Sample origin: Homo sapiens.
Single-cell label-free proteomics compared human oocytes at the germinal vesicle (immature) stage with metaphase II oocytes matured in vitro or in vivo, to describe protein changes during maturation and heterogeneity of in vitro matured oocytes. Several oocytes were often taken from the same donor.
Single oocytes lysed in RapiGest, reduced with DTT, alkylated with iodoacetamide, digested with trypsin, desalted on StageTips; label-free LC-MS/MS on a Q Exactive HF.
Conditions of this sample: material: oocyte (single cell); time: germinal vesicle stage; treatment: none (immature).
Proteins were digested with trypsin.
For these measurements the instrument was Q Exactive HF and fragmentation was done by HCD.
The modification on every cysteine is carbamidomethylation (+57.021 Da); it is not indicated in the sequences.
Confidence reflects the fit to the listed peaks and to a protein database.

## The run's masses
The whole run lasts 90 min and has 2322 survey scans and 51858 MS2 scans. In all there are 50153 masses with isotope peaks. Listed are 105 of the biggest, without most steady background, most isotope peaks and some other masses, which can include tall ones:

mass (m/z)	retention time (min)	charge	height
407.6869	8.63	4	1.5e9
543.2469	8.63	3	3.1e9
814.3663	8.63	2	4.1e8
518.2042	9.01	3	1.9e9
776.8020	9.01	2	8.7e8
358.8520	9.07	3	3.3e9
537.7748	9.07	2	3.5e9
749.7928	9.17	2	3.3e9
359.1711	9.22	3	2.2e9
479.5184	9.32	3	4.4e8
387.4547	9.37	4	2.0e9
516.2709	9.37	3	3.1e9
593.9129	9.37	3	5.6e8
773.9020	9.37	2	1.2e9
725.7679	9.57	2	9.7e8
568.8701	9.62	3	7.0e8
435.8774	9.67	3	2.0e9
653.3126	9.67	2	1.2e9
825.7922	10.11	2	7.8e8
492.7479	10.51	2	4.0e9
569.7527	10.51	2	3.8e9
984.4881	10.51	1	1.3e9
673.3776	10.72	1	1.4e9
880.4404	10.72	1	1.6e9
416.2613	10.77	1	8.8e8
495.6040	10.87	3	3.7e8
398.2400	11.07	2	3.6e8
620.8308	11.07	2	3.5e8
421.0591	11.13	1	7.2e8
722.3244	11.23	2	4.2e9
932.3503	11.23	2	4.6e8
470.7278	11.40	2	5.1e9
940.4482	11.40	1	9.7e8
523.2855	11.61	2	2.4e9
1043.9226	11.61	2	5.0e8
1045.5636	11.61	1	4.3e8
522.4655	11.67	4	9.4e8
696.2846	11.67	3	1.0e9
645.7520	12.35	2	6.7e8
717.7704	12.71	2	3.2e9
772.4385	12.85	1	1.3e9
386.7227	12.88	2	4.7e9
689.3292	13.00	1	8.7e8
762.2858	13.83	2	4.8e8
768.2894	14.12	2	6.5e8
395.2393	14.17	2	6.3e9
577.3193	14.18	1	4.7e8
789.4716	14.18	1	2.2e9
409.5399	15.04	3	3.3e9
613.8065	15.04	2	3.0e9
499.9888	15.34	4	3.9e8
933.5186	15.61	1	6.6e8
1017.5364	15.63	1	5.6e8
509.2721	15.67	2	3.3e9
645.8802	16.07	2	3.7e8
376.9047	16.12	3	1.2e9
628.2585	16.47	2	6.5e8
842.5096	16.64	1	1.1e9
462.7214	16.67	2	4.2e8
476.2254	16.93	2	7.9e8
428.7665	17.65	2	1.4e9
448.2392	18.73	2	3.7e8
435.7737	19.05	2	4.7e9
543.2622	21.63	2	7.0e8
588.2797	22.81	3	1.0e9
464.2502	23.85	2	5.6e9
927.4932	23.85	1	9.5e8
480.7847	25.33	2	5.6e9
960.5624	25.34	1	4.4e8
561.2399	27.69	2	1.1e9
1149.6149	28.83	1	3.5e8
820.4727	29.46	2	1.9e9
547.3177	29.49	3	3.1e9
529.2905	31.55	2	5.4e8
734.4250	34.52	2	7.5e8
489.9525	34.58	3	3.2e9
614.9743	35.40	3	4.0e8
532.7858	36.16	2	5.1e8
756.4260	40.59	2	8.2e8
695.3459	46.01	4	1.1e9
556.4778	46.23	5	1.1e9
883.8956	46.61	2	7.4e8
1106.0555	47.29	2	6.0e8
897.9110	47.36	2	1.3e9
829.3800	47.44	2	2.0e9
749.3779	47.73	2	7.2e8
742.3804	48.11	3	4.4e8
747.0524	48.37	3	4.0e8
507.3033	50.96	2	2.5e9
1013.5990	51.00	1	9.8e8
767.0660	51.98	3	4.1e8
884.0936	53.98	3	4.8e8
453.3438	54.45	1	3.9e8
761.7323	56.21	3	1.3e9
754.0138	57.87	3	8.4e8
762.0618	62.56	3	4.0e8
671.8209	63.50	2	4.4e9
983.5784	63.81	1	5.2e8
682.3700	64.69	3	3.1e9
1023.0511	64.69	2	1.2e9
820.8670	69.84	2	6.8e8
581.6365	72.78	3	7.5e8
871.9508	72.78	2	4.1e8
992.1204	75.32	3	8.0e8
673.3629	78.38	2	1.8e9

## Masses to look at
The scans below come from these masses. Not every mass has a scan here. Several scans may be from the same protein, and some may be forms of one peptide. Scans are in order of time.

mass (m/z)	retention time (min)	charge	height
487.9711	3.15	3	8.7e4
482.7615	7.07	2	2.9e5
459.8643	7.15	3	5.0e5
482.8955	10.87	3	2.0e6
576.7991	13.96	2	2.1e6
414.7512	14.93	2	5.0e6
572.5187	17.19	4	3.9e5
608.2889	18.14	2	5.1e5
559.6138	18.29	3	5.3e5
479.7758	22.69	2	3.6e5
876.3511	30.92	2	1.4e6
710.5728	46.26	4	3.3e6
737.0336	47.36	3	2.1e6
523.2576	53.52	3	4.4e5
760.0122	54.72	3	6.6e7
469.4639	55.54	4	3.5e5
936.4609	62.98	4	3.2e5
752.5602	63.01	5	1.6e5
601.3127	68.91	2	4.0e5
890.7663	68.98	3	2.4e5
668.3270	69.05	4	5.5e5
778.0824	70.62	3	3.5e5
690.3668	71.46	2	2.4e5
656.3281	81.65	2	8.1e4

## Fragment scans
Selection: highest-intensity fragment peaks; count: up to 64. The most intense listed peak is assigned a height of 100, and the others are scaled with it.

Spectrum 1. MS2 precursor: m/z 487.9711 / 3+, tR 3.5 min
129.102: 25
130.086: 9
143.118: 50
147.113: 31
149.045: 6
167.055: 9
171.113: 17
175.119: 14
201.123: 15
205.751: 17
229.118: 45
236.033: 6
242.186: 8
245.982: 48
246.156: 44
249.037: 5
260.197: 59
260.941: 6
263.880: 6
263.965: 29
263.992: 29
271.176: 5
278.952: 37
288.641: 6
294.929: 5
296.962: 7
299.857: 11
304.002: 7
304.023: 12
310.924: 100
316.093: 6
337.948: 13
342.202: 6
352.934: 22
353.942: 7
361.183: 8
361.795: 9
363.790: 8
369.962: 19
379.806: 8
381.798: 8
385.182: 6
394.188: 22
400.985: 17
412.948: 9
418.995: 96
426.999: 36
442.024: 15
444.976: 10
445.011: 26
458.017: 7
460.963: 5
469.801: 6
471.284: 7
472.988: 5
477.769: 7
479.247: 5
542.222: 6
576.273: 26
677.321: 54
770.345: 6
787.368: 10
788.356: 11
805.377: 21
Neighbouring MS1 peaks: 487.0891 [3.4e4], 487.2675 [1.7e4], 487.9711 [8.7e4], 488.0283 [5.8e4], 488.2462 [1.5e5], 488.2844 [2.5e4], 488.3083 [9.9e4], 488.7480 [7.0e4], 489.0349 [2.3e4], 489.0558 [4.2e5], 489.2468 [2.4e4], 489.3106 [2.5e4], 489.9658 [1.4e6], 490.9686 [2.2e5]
Peak annotations: none made
Assignment: no reliable match

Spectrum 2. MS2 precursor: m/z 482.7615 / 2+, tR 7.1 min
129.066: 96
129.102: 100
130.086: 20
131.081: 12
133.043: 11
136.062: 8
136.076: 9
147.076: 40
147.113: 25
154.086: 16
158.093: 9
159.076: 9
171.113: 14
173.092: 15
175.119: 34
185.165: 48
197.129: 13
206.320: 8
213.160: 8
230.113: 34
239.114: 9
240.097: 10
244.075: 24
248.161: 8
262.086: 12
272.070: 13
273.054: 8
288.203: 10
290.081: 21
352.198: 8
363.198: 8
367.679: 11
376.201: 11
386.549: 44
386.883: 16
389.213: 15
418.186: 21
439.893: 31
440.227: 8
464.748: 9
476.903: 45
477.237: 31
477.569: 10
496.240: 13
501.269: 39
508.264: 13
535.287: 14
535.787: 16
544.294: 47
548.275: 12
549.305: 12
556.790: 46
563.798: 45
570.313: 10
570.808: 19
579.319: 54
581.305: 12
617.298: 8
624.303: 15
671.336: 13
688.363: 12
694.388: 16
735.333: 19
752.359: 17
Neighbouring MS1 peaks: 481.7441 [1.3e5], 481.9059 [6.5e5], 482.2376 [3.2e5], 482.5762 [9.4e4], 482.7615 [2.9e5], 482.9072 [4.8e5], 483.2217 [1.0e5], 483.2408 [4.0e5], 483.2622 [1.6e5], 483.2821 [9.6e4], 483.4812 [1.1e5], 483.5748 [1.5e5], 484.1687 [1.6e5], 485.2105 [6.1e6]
Peak annotations:
* 129.102 = y1-H2O
* 130.086 = y1-NH3
* 147.113 = y1
* 185.165 = a2
* 213.160 = b2
* 248.161 = y2
* 367.679 = y6-H2O 2+
* 496.240 = y4
* 624.303 = y5
* 688.363 = y6-CH4SO
* 735.333 = y6-NH3
* 752.359 = y6
Assignment: VLQQTM(ox)TK 90%
Protein: Mitochondrial genome maintenance exonuclease 1 (MGME1, Q9BQP7)

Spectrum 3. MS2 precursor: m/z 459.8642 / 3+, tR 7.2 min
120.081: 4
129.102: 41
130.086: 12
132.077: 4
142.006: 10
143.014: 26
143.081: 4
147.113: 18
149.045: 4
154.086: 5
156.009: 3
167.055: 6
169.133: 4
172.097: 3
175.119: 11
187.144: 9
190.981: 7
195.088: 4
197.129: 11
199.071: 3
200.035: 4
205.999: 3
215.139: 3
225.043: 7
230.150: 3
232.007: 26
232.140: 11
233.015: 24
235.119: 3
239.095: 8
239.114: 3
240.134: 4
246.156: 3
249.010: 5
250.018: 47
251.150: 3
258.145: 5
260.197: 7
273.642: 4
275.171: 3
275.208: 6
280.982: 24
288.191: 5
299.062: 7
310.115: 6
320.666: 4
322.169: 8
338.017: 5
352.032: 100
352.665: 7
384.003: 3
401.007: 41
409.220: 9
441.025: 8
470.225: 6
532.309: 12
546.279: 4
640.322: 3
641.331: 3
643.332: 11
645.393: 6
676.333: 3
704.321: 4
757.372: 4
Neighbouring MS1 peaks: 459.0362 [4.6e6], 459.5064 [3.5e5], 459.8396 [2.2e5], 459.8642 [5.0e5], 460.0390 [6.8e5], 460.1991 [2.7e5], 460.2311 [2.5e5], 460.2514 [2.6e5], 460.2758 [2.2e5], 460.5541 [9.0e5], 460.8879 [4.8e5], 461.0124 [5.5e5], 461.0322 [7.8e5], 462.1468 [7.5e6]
Peak annotations:
* 175.119 = y1
* 246.156 = y2
* 273.642 = y4 2+
* 322.169 = y5 2+
* 409.220 = y3
* 470.225 = y8-NH3 2+
* 546.279 = y4
* 643.332 = y5
* 757.372 = y6
Assignment: NCM(ox)QANPHYAR 90%
Protein: Cysteine-rich secretory protein LCCL domain-containing 1 (CRISPLD1, Q9H336)

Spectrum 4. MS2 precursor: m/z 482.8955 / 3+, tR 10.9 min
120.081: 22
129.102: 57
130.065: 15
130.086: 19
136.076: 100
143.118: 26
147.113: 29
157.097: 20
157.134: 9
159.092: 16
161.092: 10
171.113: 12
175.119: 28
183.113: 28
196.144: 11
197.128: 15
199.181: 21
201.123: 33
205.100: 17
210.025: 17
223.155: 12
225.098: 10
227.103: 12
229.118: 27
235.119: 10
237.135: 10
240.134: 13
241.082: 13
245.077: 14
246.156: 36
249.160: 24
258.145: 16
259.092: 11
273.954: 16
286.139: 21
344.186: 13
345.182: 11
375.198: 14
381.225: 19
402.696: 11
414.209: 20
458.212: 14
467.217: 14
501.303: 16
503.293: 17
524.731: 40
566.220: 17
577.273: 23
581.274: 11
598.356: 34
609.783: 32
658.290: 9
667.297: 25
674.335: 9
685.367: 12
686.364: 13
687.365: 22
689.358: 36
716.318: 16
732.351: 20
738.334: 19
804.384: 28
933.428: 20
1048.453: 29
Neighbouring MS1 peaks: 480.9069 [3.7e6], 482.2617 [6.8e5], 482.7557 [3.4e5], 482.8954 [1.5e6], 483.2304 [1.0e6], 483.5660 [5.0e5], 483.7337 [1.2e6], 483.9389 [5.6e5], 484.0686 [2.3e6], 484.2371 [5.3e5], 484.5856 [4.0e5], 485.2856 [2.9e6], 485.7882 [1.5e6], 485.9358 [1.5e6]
Peak annotations:
* 175.119 = y1
* 201.123 = a2
* 229.118 = b2
* 246.156 = y2
* 258.145 = a3
* 286.139 = b3
* 345.182 = y6 2+
* 375.198 = y3
* 402.696 = y7 2+
* 458.212 = y8-H2O 2+
* 467.217 = y8 2+
* 503.293 = y4
* 524.731 = y9 2+
* 581.274 = y10 2+
* 609.783 = y11 2+
* 658.290 = y12-H2O 2+
* 667.297 = y12 2+
* 689.358 = y6
* 804.384 = y7
* 933.428 = y8
* 1048.453 = y9
Assignment: LDGLDEDGEKEAR 99%
Protein: Alpha-2-macroglobulin receptor-associated protein (LRPAP1, P30533)

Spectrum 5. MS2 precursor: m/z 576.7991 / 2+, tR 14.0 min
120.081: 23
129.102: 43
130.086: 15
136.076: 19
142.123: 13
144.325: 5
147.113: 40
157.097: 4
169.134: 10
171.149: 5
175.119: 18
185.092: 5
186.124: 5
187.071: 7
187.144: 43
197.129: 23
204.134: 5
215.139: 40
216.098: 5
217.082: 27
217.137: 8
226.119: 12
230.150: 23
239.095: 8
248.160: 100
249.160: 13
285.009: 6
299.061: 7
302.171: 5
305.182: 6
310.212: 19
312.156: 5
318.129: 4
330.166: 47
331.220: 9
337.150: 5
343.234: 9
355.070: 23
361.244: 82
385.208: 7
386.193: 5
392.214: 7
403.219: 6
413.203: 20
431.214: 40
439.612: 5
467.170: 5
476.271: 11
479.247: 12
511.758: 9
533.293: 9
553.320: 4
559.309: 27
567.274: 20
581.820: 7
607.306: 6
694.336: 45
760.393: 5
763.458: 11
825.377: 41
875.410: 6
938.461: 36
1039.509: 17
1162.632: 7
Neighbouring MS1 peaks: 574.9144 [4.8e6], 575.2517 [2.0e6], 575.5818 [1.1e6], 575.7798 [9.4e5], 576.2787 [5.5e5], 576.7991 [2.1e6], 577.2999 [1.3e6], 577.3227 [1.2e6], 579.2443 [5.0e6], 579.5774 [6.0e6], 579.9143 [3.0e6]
Peak annotations:
* 129.102 = y1-H2O
* 130.086 = y1-NH3
* 147.113 = y1
* 186.124 = y2-H2O
* 187.144 = a2
* 197.129 = b2-H2O
* 204.134 = y2
* 215.139 = b2
* 305.182 = y3
* 310.212 = b3-H2O
* 392.214 = y4
* 479.247 = y5
* 607.306 = y6
* 694.336 = y7
* 825.377 = y8
* 938.461 = y9
* 1039.509 = y10
Assignment: ITLMSQSSTGK 99%
Protein: F-box/WD repeat-containing protein 12 (FBXW12, Q6X9E4)

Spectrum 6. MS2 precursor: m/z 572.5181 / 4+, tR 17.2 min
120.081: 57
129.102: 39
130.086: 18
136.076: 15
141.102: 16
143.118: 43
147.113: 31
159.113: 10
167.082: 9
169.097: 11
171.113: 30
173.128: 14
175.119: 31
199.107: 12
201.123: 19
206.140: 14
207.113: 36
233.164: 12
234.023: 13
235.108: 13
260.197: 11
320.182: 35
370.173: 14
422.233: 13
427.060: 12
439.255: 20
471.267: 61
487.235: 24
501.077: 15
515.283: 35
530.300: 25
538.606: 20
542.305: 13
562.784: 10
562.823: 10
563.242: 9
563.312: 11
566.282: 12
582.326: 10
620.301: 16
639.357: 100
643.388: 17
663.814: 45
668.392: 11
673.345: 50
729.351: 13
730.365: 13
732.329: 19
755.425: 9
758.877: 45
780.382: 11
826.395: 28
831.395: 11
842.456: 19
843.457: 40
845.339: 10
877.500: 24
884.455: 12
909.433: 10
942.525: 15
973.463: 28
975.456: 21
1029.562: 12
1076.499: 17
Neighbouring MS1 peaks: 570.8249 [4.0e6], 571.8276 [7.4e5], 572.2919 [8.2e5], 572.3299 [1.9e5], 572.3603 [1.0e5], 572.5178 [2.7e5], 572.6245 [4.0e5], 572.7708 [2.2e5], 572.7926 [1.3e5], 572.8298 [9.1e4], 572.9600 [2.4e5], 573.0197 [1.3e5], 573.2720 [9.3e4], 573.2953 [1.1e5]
Peak annotations:
* 175.119 = y1
* 439.255 = y8 2+
* 530.300 = y5
* 562.784 = y10 2+
* 620.301 = y11 2+
* 643.388 = y6
* 663.814 = y12 2+
* 845.339 = b7-NH3
* 877.500 = y8
Assignment: QMEKDETVSDCSPHIANIGR 90%
Protein: F-actin-capping protein subunit beta (CAPZB, P47756)

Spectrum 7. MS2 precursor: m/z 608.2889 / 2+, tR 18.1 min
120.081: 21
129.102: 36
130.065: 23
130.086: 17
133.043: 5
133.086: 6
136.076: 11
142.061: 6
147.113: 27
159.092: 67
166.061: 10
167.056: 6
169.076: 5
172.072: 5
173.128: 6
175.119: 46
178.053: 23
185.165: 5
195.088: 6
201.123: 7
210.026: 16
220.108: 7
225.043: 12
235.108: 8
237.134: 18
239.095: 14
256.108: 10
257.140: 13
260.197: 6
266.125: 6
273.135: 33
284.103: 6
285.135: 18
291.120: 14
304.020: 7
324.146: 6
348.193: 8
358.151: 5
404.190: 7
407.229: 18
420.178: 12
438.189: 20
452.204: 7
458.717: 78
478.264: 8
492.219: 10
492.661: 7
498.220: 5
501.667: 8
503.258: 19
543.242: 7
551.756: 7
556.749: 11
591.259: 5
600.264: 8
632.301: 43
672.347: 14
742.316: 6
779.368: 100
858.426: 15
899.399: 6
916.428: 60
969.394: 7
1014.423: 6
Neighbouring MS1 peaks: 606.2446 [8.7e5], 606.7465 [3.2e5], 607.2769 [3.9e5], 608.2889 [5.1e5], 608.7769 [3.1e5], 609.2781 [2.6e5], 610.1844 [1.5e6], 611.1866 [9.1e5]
Peak annotations:
* 129.102 = y1-H2O
* 130.086 = y1-NH3
* 136.076 = immonium Y
* 147.113 = y1
* 159.092 = immonium W
* 172.072 = b2
* 358.151 = b3
* 407.229 = y3
* 478.264 = y4
* 672.347 = y6
* 858.426 = y7
Assignment: GNWWGHAPYK 99%
Protein: Cysteine-rich secretory protein LCCL domain-containing 1 (CRISPLD1, Q9H336)

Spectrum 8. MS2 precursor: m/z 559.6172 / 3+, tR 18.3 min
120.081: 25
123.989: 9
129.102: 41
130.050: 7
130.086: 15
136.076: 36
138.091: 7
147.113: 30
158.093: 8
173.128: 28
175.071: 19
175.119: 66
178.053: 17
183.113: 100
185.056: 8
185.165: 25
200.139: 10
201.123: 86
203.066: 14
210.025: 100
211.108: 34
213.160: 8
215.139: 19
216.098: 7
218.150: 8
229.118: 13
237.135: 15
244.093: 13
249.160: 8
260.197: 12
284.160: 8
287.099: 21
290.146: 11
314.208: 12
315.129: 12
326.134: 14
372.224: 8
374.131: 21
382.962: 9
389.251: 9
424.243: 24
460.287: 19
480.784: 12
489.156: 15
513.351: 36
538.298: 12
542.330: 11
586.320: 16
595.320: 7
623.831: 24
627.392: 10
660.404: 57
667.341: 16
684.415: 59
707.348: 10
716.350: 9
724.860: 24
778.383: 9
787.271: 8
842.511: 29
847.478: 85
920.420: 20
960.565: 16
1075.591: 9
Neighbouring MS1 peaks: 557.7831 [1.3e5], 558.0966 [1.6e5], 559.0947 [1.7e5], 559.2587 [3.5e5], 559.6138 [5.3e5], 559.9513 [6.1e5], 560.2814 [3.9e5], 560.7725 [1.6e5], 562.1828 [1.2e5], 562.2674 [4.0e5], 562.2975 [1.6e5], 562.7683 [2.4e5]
Peak annotations:
* 136.076 = immonium Y
* 158.093 = y1-NH3
* 175.071 = internal-DS-CO
* 175.119 = y1
* 185.056 = internal-DS-H2O
* 200.139 = y3-NH3 2+
* 201.123 = a2
* 203.066 = internal-DS
* 211.108 = b2-H2O
* 229.118 = b2
* 287.099 = internal-GND
* 326.134 = b3-H2O
* 374.131 = internal-DSGN
* 424.243 = y7 2+
* 480.784 = y8 2+
* 513.351 = y4
* 538.298 = y9 2+
* 586.320 = y10-H2O 2+
* 595.320 = y10 2+
* 623.831 = y11 2+
* 627.392 = y5
* 667.341 = y12 2+
* 684.415 = y6
* 716.350 = y13-NH3 2+
* 724.860 = y13 2+
* 847.478 = y7
* 960.565 = y8
* 1075.591 = y9
Assignment: EVDSGNDIYGNPIKR 90%
Protein: Metalloproteinase inhibitor 2 (TIMP2, P16035)

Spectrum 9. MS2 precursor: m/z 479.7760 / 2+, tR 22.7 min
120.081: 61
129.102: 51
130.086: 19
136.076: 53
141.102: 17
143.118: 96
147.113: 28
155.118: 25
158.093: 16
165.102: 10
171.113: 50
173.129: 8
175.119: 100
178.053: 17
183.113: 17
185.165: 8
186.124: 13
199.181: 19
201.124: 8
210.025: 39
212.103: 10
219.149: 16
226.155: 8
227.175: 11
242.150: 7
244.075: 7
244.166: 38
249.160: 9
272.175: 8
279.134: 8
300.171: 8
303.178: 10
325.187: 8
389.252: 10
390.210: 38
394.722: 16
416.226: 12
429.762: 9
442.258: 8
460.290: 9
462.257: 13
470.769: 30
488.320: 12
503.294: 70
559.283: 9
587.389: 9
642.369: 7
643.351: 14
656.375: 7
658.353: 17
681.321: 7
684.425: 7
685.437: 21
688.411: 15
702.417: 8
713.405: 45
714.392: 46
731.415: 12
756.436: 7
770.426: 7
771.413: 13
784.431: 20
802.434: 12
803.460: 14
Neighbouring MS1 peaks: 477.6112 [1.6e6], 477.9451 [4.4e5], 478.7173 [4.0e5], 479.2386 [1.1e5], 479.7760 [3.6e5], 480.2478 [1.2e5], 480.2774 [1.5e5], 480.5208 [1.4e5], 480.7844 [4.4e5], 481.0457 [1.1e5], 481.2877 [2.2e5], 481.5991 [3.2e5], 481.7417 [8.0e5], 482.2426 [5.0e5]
Peak annotations:
* 158.093 = y1-NH3
* 175.119 = y1
* 390.210 = y3
* 470.769 = precursor-H2O 2+
* 503.294 = y4
* 656.375 = y6-NH3
* 756.436 = a7
* 784.431 = b7
Assignment: REGILQSR 90%
Protein: Alpha-parvin (PARVA, Q9NVD7)

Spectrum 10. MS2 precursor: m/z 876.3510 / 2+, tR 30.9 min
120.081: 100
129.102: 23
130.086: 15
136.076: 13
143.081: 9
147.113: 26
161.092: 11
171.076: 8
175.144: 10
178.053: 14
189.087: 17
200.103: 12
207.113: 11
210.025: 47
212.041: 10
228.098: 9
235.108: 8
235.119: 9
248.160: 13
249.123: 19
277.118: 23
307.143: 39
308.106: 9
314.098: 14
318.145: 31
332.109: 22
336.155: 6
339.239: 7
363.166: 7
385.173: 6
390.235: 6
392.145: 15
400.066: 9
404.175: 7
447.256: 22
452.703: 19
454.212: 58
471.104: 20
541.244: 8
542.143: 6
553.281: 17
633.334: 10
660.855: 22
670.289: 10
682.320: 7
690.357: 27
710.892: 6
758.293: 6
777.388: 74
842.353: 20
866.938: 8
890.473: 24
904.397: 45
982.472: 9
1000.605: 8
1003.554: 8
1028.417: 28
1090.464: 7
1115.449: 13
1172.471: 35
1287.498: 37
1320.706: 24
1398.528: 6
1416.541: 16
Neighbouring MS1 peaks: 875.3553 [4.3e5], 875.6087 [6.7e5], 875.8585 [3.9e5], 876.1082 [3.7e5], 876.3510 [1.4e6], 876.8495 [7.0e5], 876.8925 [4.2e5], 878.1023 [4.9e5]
Peak annotations:
* 120.081 = immonium F
* 129.102 = y1-H2O
* 130.086 = y1-NH3
* 147.113 = y1
* 161.092 = a2
* 171.076 = b2-H2O
* 189.087 = b2
* 207.113 = internal-SF-CO
* 235.108 = internal-SF
* 249.123 = internal-FE-CO
* 277.118 = internal-FE
* 307.143 = y2
* 308.106 = internal-FC
* 318.145 = b3-H2O
* 336.155 = b3
* 392.145 = internal-FED
* 454.212 = y3
* 553.281 = y4
* 682.320 = y5
* 842.353 = y6
* 1028.417 = y8
* 1115.449 = y9
* 1172.471 = y10
* 1287.498 = y11
* 1398.528 = y12-H2O
* 1416.541 = y12
Assignment: TSFEDGSGECEVFCK 99%
Protein: Heat shock 70 kDa protein 4L (HSPA4L, O95757)

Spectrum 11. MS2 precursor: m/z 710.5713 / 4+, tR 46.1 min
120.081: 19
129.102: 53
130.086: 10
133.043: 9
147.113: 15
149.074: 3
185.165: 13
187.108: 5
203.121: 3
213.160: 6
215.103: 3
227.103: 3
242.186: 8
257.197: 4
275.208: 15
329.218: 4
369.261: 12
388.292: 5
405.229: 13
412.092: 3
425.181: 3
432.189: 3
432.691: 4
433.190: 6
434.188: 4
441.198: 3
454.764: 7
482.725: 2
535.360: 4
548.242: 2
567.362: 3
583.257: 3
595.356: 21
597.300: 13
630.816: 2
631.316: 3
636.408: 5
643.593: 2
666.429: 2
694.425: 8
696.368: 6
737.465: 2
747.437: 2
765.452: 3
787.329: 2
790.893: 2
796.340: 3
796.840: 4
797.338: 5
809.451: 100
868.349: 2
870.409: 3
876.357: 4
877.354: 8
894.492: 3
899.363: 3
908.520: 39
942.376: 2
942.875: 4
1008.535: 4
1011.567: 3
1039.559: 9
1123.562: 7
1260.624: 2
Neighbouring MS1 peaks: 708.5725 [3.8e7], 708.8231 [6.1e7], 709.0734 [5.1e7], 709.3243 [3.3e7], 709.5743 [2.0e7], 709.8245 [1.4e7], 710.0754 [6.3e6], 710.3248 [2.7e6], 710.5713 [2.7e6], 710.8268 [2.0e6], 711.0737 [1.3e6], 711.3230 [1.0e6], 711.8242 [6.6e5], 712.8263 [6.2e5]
Peak annotations: none made
Assignment: unknown

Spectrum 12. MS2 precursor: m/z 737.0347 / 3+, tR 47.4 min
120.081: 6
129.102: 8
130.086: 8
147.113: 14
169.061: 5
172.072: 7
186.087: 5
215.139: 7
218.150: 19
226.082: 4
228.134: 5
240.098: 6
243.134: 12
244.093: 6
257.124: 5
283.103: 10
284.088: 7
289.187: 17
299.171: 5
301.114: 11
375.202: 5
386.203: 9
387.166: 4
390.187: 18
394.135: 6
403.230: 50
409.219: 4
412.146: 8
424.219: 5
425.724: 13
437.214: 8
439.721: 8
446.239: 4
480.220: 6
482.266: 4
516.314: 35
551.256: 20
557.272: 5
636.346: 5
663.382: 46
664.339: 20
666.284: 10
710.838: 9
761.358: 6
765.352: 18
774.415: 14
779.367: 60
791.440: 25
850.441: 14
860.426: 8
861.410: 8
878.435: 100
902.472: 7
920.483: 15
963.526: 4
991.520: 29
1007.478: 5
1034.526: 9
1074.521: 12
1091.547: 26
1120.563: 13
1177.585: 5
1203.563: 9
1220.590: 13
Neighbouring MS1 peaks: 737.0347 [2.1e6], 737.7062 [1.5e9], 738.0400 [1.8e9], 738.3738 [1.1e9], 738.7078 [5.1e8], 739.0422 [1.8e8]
Peak annotations:
* 120.081 = immonium F
* 387.166 = y3-NH3
* 390.187 = b8 2+
* 551.256 = y4
* 761.358 = b8-H2O
* 779.367 = b8
Assignment: DVLGHGAEGTIVYRGMFDNR via the M+2 peak 40%; alternatively DLRVHQTIHAGERPYECK 15%
Protein: Serine/threonine-protein kinase/endoribonuclease IRE1 (ERN1, O75460), if the peptide is right

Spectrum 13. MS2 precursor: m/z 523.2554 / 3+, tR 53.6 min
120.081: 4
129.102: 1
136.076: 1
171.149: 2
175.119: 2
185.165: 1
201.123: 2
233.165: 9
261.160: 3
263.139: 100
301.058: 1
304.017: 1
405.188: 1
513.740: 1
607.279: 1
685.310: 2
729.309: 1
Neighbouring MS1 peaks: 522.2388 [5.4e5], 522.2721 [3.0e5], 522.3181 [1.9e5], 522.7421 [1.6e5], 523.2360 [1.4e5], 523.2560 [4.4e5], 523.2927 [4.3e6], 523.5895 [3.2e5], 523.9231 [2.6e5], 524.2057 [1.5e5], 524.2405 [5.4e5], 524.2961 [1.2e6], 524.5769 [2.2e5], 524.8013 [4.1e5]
Peak annotations:
* 120.081 = immonium F
* 136.076 = immonium Y
* 171.149 = a2
* 175.119 = y1
* 513.740 = y7 2+
* 685.310 = y10 2+
Assignment: VVLDDKDYFLFR plus a calcium ion in place of two protons (+37.947 Da), site not determined 40%
Protein: 10 kDa heat shock protein, mitochondrial (HSPE1, P61604), if the peptide is right

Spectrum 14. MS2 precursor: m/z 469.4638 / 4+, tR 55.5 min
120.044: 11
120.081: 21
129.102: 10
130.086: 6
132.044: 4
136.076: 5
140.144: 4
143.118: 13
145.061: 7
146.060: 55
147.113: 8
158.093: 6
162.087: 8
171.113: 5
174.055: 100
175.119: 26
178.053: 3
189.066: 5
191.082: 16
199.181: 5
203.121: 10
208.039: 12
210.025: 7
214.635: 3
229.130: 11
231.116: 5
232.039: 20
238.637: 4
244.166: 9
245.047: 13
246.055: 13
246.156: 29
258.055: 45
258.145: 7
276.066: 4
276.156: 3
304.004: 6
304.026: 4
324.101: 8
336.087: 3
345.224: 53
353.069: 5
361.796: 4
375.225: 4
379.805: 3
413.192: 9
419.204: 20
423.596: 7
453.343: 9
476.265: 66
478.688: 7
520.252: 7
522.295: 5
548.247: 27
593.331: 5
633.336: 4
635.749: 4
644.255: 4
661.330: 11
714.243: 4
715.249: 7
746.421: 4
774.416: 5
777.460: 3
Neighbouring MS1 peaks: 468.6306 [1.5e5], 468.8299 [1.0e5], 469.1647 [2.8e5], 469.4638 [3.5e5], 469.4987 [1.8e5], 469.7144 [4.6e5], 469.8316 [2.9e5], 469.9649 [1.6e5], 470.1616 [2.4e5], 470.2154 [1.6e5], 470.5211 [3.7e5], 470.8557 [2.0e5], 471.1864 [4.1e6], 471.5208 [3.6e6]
Peak annotations: none made
Assignment: no peptide assigned

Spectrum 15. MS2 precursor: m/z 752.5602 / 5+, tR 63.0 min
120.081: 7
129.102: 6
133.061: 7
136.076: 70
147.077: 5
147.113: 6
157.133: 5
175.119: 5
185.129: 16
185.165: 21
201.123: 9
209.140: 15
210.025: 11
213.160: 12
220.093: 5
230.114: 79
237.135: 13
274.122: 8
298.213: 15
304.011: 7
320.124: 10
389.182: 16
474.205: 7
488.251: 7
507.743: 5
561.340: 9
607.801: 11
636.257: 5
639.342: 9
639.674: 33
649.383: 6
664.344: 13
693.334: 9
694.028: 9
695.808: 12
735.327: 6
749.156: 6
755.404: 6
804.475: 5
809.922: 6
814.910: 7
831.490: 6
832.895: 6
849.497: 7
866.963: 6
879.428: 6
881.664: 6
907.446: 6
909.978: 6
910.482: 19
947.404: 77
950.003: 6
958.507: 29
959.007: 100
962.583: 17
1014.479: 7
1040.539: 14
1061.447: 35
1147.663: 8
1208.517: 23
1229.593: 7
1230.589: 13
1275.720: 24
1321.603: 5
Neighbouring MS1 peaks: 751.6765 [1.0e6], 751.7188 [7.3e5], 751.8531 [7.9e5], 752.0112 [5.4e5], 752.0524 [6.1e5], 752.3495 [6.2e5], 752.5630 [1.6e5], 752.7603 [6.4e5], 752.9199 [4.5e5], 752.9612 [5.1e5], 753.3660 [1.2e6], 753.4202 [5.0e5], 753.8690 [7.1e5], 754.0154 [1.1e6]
Peak annotations:
* 175.119 = y1
* 209.140 = a2
* 237.135 = b2
* 507.743 = y9 2+
* 607.801 = y11 2+
* 664.344 = y12 2+
* 693.334 = b7
* 749.156 = precursor-NH3 5+
* 755.404 = y6
* 814.910 = y15 2+
* 832.895 = b17 2+
* 1014.479 = y9
Assignment: HVGDLGNVTADKDGVADVSIEDSVISLSGDHCIIGR and a calcium ion in place of two protons (+37.947 Da), position not fixed by the fragments 40%
Protein: Superoxide dismutase [Cu-Zn] (SOD1, P00441), if the peptide is right

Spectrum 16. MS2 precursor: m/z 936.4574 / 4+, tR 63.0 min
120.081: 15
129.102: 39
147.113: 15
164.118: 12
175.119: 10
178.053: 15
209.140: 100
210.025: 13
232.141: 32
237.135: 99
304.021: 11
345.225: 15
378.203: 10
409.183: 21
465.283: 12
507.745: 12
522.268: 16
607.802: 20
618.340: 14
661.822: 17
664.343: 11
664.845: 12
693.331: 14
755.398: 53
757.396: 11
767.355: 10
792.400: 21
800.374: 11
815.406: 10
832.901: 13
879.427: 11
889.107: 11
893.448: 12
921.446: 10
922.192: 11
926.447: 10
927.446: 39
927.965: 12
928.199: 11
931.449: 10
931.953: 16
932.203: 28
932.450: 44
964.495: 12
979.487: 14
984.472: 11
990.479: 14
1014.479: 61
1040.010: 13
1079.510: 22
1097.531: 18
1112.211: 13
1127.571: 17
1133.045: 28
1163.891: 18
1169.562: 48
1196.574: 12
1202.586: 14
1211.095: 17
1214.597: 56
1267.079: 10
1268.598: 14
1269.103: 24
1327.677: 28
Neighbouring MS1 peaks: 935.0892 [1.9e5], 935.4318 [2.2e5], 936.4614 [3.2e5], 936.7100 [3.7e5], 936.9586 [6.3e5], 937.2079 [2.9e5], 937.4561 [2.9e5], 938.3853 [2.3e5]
Peak annotations: none made
Assignment: no confident match

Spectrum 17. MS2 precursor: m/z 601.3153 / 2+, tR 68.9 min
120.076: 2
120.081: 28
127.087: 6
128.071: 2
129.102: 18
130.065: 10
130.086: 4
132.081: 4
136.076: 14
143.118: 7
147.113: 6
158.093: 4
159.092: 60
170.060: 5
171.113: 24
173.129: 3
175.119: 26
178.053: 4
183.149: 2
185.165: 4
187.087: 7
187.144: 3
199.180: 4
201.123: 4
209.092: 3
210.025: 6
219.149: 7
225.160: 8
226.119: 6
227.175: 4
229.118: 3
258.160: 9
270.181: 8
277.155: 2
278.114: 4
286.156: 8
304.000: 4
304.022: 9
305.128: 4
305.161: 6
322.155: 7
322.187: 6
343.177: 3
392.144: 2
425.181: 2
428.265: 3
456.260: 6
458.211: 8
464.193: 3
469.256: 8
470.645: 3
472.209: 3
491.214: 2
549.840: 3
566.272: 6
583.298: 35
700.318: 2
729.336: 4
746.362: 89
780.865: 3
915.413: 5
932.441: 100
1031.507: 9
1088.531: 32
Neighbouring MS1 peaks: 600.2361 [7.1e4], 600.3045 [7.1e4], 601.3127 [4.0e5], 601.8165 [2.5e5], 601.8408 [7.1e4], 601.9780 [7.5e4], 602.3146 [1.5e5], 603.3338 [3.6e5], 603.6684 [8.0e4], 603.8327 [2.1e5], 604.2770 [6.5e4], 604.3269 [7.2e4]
Peak annotations:
* 120.081 = immonium F
* 136.076 = immonium Y
* 143.118 = a2
* 158.093 = y1-NH3
* 159.092 = immonium W
* 171.113 = b2
* 175.119 = y1
* 258.160 = internal-VW-CO
* 270.181 = b3
* 278.114 = internal-YN
* 286.156 = internal-VW
* 305.161 = y2-NH3
* 322.187 = y2
* 343.177 = internal-GVW
* 425.181 = internal-YNF
* 428.265 = a4
* 456.260 = b4
* 458.211 = y6-NH3 2+
* 464.193 = internal-WYN
* 469.256 = y3
* 566.272 = y4-NH3
* 583.298 = y4
* 729.336 = y5-NH3
* 746.362 = y5
* 915.413 = y6-NH3
* 932.441 = y6
* 1031.507 = y7
* 1088.531 = y8
Assignment: LGVWYNFFR 99%
Protein: Peroxiredoxin-like 2A (PRXL2A, Q9BRX8)

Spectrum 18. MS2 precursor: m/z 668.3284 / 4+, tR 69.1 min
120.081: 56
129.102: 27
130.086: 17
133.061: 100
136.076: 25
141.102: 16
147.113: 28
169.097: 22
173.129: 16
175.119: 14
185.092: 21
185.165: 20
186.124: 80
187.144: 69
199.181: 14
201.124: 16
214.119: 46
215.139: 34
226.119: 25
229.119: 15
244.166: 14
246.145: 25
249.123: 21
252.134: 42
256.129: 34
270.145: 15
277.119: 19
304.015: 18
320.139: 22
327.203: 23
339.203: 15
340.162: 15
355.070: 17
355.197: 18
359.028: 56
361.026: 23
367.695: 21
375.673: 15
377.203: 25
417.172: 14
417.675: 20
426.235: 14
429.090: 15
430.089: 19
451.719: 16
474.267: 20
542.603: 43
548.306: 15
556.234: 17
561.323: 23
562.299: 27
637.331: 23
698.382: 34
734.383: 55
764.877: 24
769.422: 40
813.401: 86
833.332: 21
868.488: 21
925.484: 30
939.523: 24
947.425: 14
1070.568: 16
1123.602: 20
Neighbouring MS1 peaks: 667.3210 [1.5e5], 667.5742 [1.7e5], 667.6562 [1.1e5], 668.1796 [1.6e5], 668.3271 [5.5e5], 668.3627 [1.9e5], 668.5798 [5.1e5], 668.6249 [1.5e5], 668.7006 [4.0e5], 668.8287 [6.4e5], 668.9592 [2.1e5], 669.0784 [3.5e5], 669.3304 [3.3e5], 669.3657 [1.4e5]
Peak annotations:
* 129.102 = y1-H2O
* 130.086 = y1-NH3
* 147.113 = y1
* 186.124 = a2
* 214.119 = b2
* 327.203 = b3
* 339.203 = internal-PQL
* 340.162 = internal-PGGGA
* 377.203 = y3
* 426.235 = y8-NH3 2+
* 542.603 = y17 3+
* 561.323 = y5
* 698.382 = y6
* 764.877 = y16 2+
* 769.422 = y7
* 813.401 = y17 2+
* 833.332 = b7
* 868.488 = y8
* 939.523 = y9
* 1070.568 = y10
Assignment: NVLLDPQLVPGGGASEMAVAHALTEK and an iron(III) ion in place of three protons (+52.911 Da), position not fixed by the fragments 90%
Protein: T-complex protein 1 subunit gamma (CCT3, P49368)

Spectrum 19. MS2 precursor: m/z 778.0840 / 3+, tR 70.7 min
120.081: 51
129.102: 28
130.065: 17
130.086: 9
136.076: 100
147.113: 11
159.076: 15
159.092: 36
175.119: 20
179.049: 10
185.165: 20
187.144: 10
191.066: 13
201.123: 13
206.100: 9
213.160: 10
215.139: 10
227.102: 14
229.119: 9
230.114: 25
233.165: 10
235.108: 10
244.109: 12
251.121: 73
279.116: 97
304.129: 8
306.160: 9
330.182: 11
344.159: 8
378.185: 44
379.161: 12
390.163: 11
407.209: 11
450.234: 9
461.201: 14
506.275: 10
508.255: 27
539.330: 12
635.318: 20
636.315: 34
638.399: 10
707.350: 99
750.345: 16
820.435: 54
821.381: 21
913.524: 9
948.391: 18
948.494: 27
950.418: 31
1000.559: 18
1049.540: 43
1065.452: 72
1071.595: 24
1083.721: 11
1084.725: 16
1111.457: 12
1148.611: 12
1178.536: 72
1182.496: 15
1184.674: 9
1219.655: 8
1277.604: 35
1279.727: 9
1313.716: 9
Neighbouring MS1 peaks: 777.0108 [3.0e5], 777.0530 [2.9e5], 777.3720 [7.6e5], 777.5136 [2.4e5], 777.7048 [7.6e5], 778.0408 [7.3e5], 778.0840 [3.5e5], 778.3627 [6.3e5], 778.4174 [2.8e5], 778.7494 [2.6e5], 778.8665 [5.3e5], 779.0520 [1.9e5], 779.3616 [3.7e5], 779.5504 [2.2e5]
Peak annotations:
* 120.081 = immonium F
* 129.102 = y1-H2O
* 130.086 = y1-NH3
* 136.076 = immonium Y
* 147.113 = y1
* 159.076 = b2
* 344.159 = b4
* 539.330 = y5
* 638.399 = y6
* 913.524 = y8
* 1000.559 = y9
* 1071.595 = y10
* 1184.674 = y11
* 1313.716 = y12
Assignment: TGGQTVIQAYEIASFQVAAHLK 90%
Protein: F-box/WD repeat-containing protein 12 (FBXW12, Q6X9E4)
Likely co-fragmented peptide: MFVLDEADEMLSR [z=2] - y1 175.119, b2 279.116, b3 378.185, y4 506.275, y5 635.318, y6 750.345, y7 821.381, y8 950.418, y9 1065.452, y10 1178.536, y11 1277.604

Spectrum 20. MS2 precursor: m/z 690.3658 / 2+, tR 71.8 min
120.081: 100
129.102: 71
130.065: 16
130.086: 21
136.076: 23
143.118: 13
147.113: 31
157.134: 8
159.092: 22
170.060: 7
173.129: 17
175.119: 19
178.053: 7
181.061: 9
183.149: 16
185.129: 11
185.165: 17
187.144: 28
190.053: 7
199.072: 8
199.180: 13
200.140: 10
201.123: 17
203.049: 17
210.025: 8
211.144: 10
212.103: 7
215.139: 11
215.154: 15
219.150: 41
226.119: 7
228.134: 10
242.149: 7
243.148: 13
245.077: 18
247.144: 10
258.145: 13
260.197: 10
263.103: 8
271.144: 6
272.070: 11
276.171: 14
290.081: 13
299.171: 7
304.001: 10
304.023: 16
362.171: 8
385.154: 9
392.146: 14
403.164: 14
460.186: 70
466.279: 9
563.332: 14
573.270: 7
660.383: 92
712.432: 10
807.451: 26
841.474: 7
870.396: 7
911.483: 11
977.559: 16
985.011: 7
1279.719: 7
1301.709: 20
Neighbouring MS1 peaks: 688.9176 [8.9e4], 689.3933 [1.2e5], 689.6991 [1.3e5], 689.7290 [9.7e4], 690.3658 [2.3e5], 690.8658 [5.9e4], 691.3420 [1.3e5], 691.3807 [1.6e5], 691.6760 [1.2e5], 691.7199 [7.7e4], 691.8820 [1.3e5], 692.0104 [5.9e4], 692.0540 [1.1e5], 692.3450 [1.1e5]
Peak annotations:
* 120.081 = immonium F
* 175.119 = y1
* 203.049 = b1
* 258.145 = internal-SLG
* 272.070 = b2-H2O
* 290.081 = b2
* 385.154 = b3-H2O
* 403.164 = b3
* 460.186 = b4
* 466.279 = y4
* 563.332 = y5
* 573.270 = b5
* 660.383 = y6
* 807.451 = y7
* 977.559 = y9
Assignment: (ac)-CSLGLFPPPPPR 90%
Protein: Aladin (AAAS, Q9NRG9)

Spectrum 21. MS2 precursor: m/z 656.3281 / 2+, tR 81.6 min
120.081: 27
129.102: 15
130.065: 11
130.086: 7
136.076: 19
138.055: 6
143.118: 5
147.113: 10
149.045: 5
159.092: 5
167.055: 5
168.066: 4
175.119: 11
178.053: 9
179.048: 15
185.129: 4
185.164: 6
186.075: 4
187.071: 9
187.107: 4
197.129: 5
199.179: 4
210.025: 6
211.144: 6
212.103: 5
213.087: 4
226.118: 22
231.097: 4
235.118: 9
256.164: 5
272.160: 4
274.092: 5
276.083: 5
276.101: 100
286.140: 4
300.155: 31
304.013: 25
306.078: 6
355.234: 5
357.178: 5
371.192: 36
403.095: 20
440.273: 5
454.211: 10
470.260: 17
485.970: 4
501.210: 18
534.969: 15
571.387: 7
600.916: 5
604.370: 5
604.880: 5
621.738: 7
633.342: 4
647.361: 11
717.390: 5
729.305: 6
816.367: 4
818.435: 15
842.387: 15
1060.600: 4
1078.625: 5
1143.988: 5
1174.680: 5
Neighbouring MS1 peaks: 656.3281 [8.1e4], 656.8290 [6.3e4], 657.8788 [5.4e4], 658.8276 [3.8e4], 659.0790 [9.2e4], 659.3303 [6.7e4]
Peak annotations:
* 179.048 = y1
* 187.071 = b2
* 256.164 = internal-ALA
* 272.160 = a3
* 276.101 = y2
* 300.155 = b3
* 355.234 = internal-ALAV
* 371.192 = b4
* 454.211 = internal-PMPQ
* 470.260 = b5
* 501.210 = y4
* 729.305 = y6
* 842.387 = y7
Assignment: DALAVLPMPQPC 99%
Protein: F-box/WD repeat-containing protein 12 (FBXW12, Q6X9E4)

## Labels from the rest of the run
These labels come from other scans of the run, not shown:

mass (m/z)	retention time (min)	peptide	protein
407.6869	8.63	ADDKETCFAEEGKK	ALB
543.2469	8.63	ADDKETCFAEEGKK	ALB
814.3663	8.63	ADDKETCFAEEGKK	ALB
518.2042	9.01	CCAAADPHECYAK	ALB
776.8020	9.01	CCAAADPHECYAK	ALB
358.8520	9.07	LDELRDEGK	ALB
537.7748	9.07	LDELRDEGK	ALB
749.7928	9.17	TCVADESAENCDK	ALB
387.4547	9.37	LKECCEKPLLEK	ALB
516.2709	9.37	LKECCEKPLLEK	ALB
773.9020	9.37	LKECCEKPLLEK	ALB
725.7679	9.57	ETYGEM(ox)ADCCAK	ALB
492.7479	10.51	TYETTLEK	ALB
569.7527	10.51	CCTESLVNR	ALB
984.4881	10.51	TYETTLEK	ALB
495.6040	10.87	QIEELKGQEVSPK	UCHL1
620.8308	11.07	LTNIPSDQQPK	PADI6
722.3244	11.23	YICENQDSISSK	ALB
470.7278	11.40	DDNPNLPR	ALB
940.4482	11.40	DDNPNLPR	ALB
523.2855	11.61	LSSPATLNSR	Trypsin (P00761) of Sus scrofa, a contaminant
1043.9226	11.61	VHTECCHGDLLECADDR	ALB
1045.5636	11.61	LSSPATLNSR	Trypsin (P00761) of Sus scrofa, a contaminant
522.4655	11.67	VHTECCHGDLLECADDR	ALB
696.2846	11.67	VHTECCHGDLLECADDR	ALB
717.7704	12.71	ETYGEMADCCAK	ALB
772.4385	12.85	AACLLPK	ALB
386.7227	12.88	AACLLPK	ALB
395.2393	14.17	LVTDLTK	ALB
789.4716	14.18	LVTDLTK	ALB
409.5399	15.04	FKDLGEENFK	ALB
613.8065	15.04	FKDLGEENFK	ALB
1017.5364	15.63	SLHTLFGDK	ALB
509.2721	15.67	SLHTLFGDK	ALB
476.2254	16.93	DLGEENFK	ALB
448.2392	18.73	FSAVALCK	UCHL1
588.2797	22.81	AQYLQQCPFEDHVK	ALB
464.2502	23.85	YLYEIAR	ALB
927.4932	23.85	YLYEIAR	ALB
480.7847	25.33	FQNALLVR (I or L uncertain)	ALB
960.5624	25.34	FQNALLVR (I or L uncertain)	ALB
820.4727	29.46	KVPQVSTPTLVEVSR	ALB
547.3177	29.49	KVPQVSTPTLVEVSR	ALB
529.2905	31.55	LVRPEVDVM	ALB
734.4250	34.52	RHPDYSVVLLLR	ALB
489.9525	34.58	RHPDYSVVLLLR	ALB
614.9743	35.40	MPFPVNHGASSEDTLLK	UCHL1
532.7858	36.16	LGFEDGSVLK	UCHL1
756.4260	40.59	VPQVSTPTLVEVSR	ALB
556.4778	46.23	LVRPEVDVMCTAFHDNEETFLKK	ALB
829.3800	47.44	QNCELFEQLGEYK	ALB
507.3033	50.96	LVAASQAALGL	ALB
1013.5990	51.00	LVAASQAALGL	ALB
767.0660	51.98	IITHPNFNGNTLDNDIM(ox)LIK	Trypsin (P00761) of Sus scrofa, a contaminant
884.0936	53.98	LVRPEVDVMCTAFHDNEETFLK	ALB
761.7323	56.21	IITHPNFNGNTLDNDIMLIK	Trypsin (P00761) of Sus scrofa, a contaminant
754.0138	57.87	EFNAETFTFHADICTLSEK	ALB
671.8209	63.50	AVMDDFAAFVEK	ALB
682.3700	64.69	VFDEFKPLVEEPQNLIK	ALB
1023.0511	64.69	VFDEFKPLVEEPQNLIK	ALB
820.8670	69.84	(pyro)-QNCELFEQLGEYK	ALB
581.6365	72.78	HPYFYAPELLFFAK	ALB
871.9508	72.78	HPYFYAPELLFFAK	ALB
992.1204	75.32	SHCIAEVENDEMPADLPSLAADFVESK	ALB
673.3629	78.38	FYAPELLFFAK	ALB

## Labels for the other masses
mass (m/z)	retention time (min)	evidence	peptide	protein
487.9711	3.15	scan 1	no label	-
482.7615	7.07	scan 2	VLQQTM(ox)TK	MGME1
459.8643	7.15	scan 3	NCM(ox)QANPHYAR	CRISPLD1
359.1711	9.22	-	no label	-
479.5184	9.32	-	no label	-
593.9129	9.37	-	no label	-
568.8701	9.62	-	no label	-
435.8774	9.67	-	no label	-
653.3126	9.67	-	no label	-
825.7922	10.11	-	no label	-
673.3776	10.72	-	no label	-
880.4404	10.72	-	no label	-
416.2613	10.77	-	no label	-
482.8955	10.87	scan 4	LDGLDEDGEKEAR	LRPAP1
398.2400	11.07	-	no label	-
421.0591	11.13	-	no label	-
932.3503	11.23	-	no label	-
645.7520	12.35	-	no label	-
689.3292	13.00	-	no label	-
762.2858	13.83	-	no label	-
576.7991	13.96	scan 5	ITLMSQSSTGK	FBXW12
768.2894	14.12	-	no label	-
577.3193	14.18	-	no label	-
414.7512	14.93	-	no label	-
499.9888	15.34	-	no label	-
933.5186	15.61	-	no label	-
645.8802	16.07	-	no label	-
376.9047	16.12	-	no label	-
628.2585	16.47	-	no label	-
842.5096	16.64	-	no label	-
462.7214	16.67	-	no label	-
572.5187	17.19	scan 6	QMEKDETVSDCSPHIANIGR	CAPZB
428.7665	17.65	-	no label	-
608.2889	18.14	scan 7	GNWWGHAPYK	CRISPLD1
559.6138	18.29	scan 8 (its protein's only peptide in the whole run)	EVDSGNDIYGNPIKR	TIMP2 (rests on one peptide)
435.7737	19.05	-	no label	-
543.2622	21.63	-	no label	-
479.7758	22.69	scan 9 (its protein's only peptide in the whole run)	REGILQSR	PARVA (rests on one peptide)
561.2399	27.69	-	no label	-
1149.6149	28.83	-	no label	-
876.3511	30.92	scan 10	TSFEDGSGECEVFCK	HSPA4L
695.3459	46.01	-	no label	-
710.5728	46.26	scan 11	no label	-
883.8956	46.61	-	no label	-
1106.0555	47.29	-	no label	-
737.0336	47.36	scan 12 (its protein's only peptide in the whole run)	DVLGHGAEGTIVYRGMFDNR via the M+2 peak (only a guess)	ERN1, if the peptide is right (rests on one peptide)
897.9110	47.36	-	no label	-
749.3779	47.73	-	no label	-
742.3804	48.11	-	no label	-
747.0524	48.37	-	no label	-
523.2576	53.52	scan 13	VVLDDKDYFLFR and a calcium ion in place of two protons (+37.947 Da), position not fixed by the fragments (only a guess)	HSPE1, if the peptide is right
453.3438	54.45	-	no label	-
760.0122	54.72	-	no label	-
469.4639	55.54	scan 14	no label	-
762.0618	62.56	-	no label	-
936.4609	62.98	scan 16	no label	-
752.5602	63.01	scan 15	HVGDLGNVTADKDGVADVSIEDSVISLSGDHCIIGR with a calcium ion in place of two protons (+37.947 Da); the site is not settled (only a guess)	SOD1, if the peptide is right
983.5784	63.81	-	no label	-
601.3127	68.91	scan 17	LGVWYNFFR	PRXL2A
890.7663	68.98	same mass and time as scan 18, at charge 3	NVLLDPQLVPGGGASEMAVAHALTEK plus an iron(III) ion in place of three protons (+52.911 Da), site not determined	CCT3
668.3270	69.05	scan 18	NVLLDPQLVPGGGASEMAVAHALTEK with an iron(III) ion in place of three protons (+52.911 Da); the site is not settled	CCT3
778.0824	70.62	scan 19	TGGQTVIQAYEIASFQVAAHLK	FBXW12
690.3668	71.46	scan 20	(ac)-CSLGLFPPPPPR	AAAS
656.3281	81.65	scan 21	DALAVLPMPQPC	FBXW12

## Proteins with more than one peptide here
- Scans 3 and 7: 2 peptides of Cysteine-rich secretory protein LCCL domain-containing 1 (CRISPLD1, Q9H336). These scans cover residues 210-219 and 421-431 of its 500 residues.
- Scans 5, 19 and 21: 3 peptides of F-box/WD repeat-containing protein 12 (FBXW12, Q6X9E4). These scans cover residues 179-190, 297-307 and 321-342 of its 464 residues.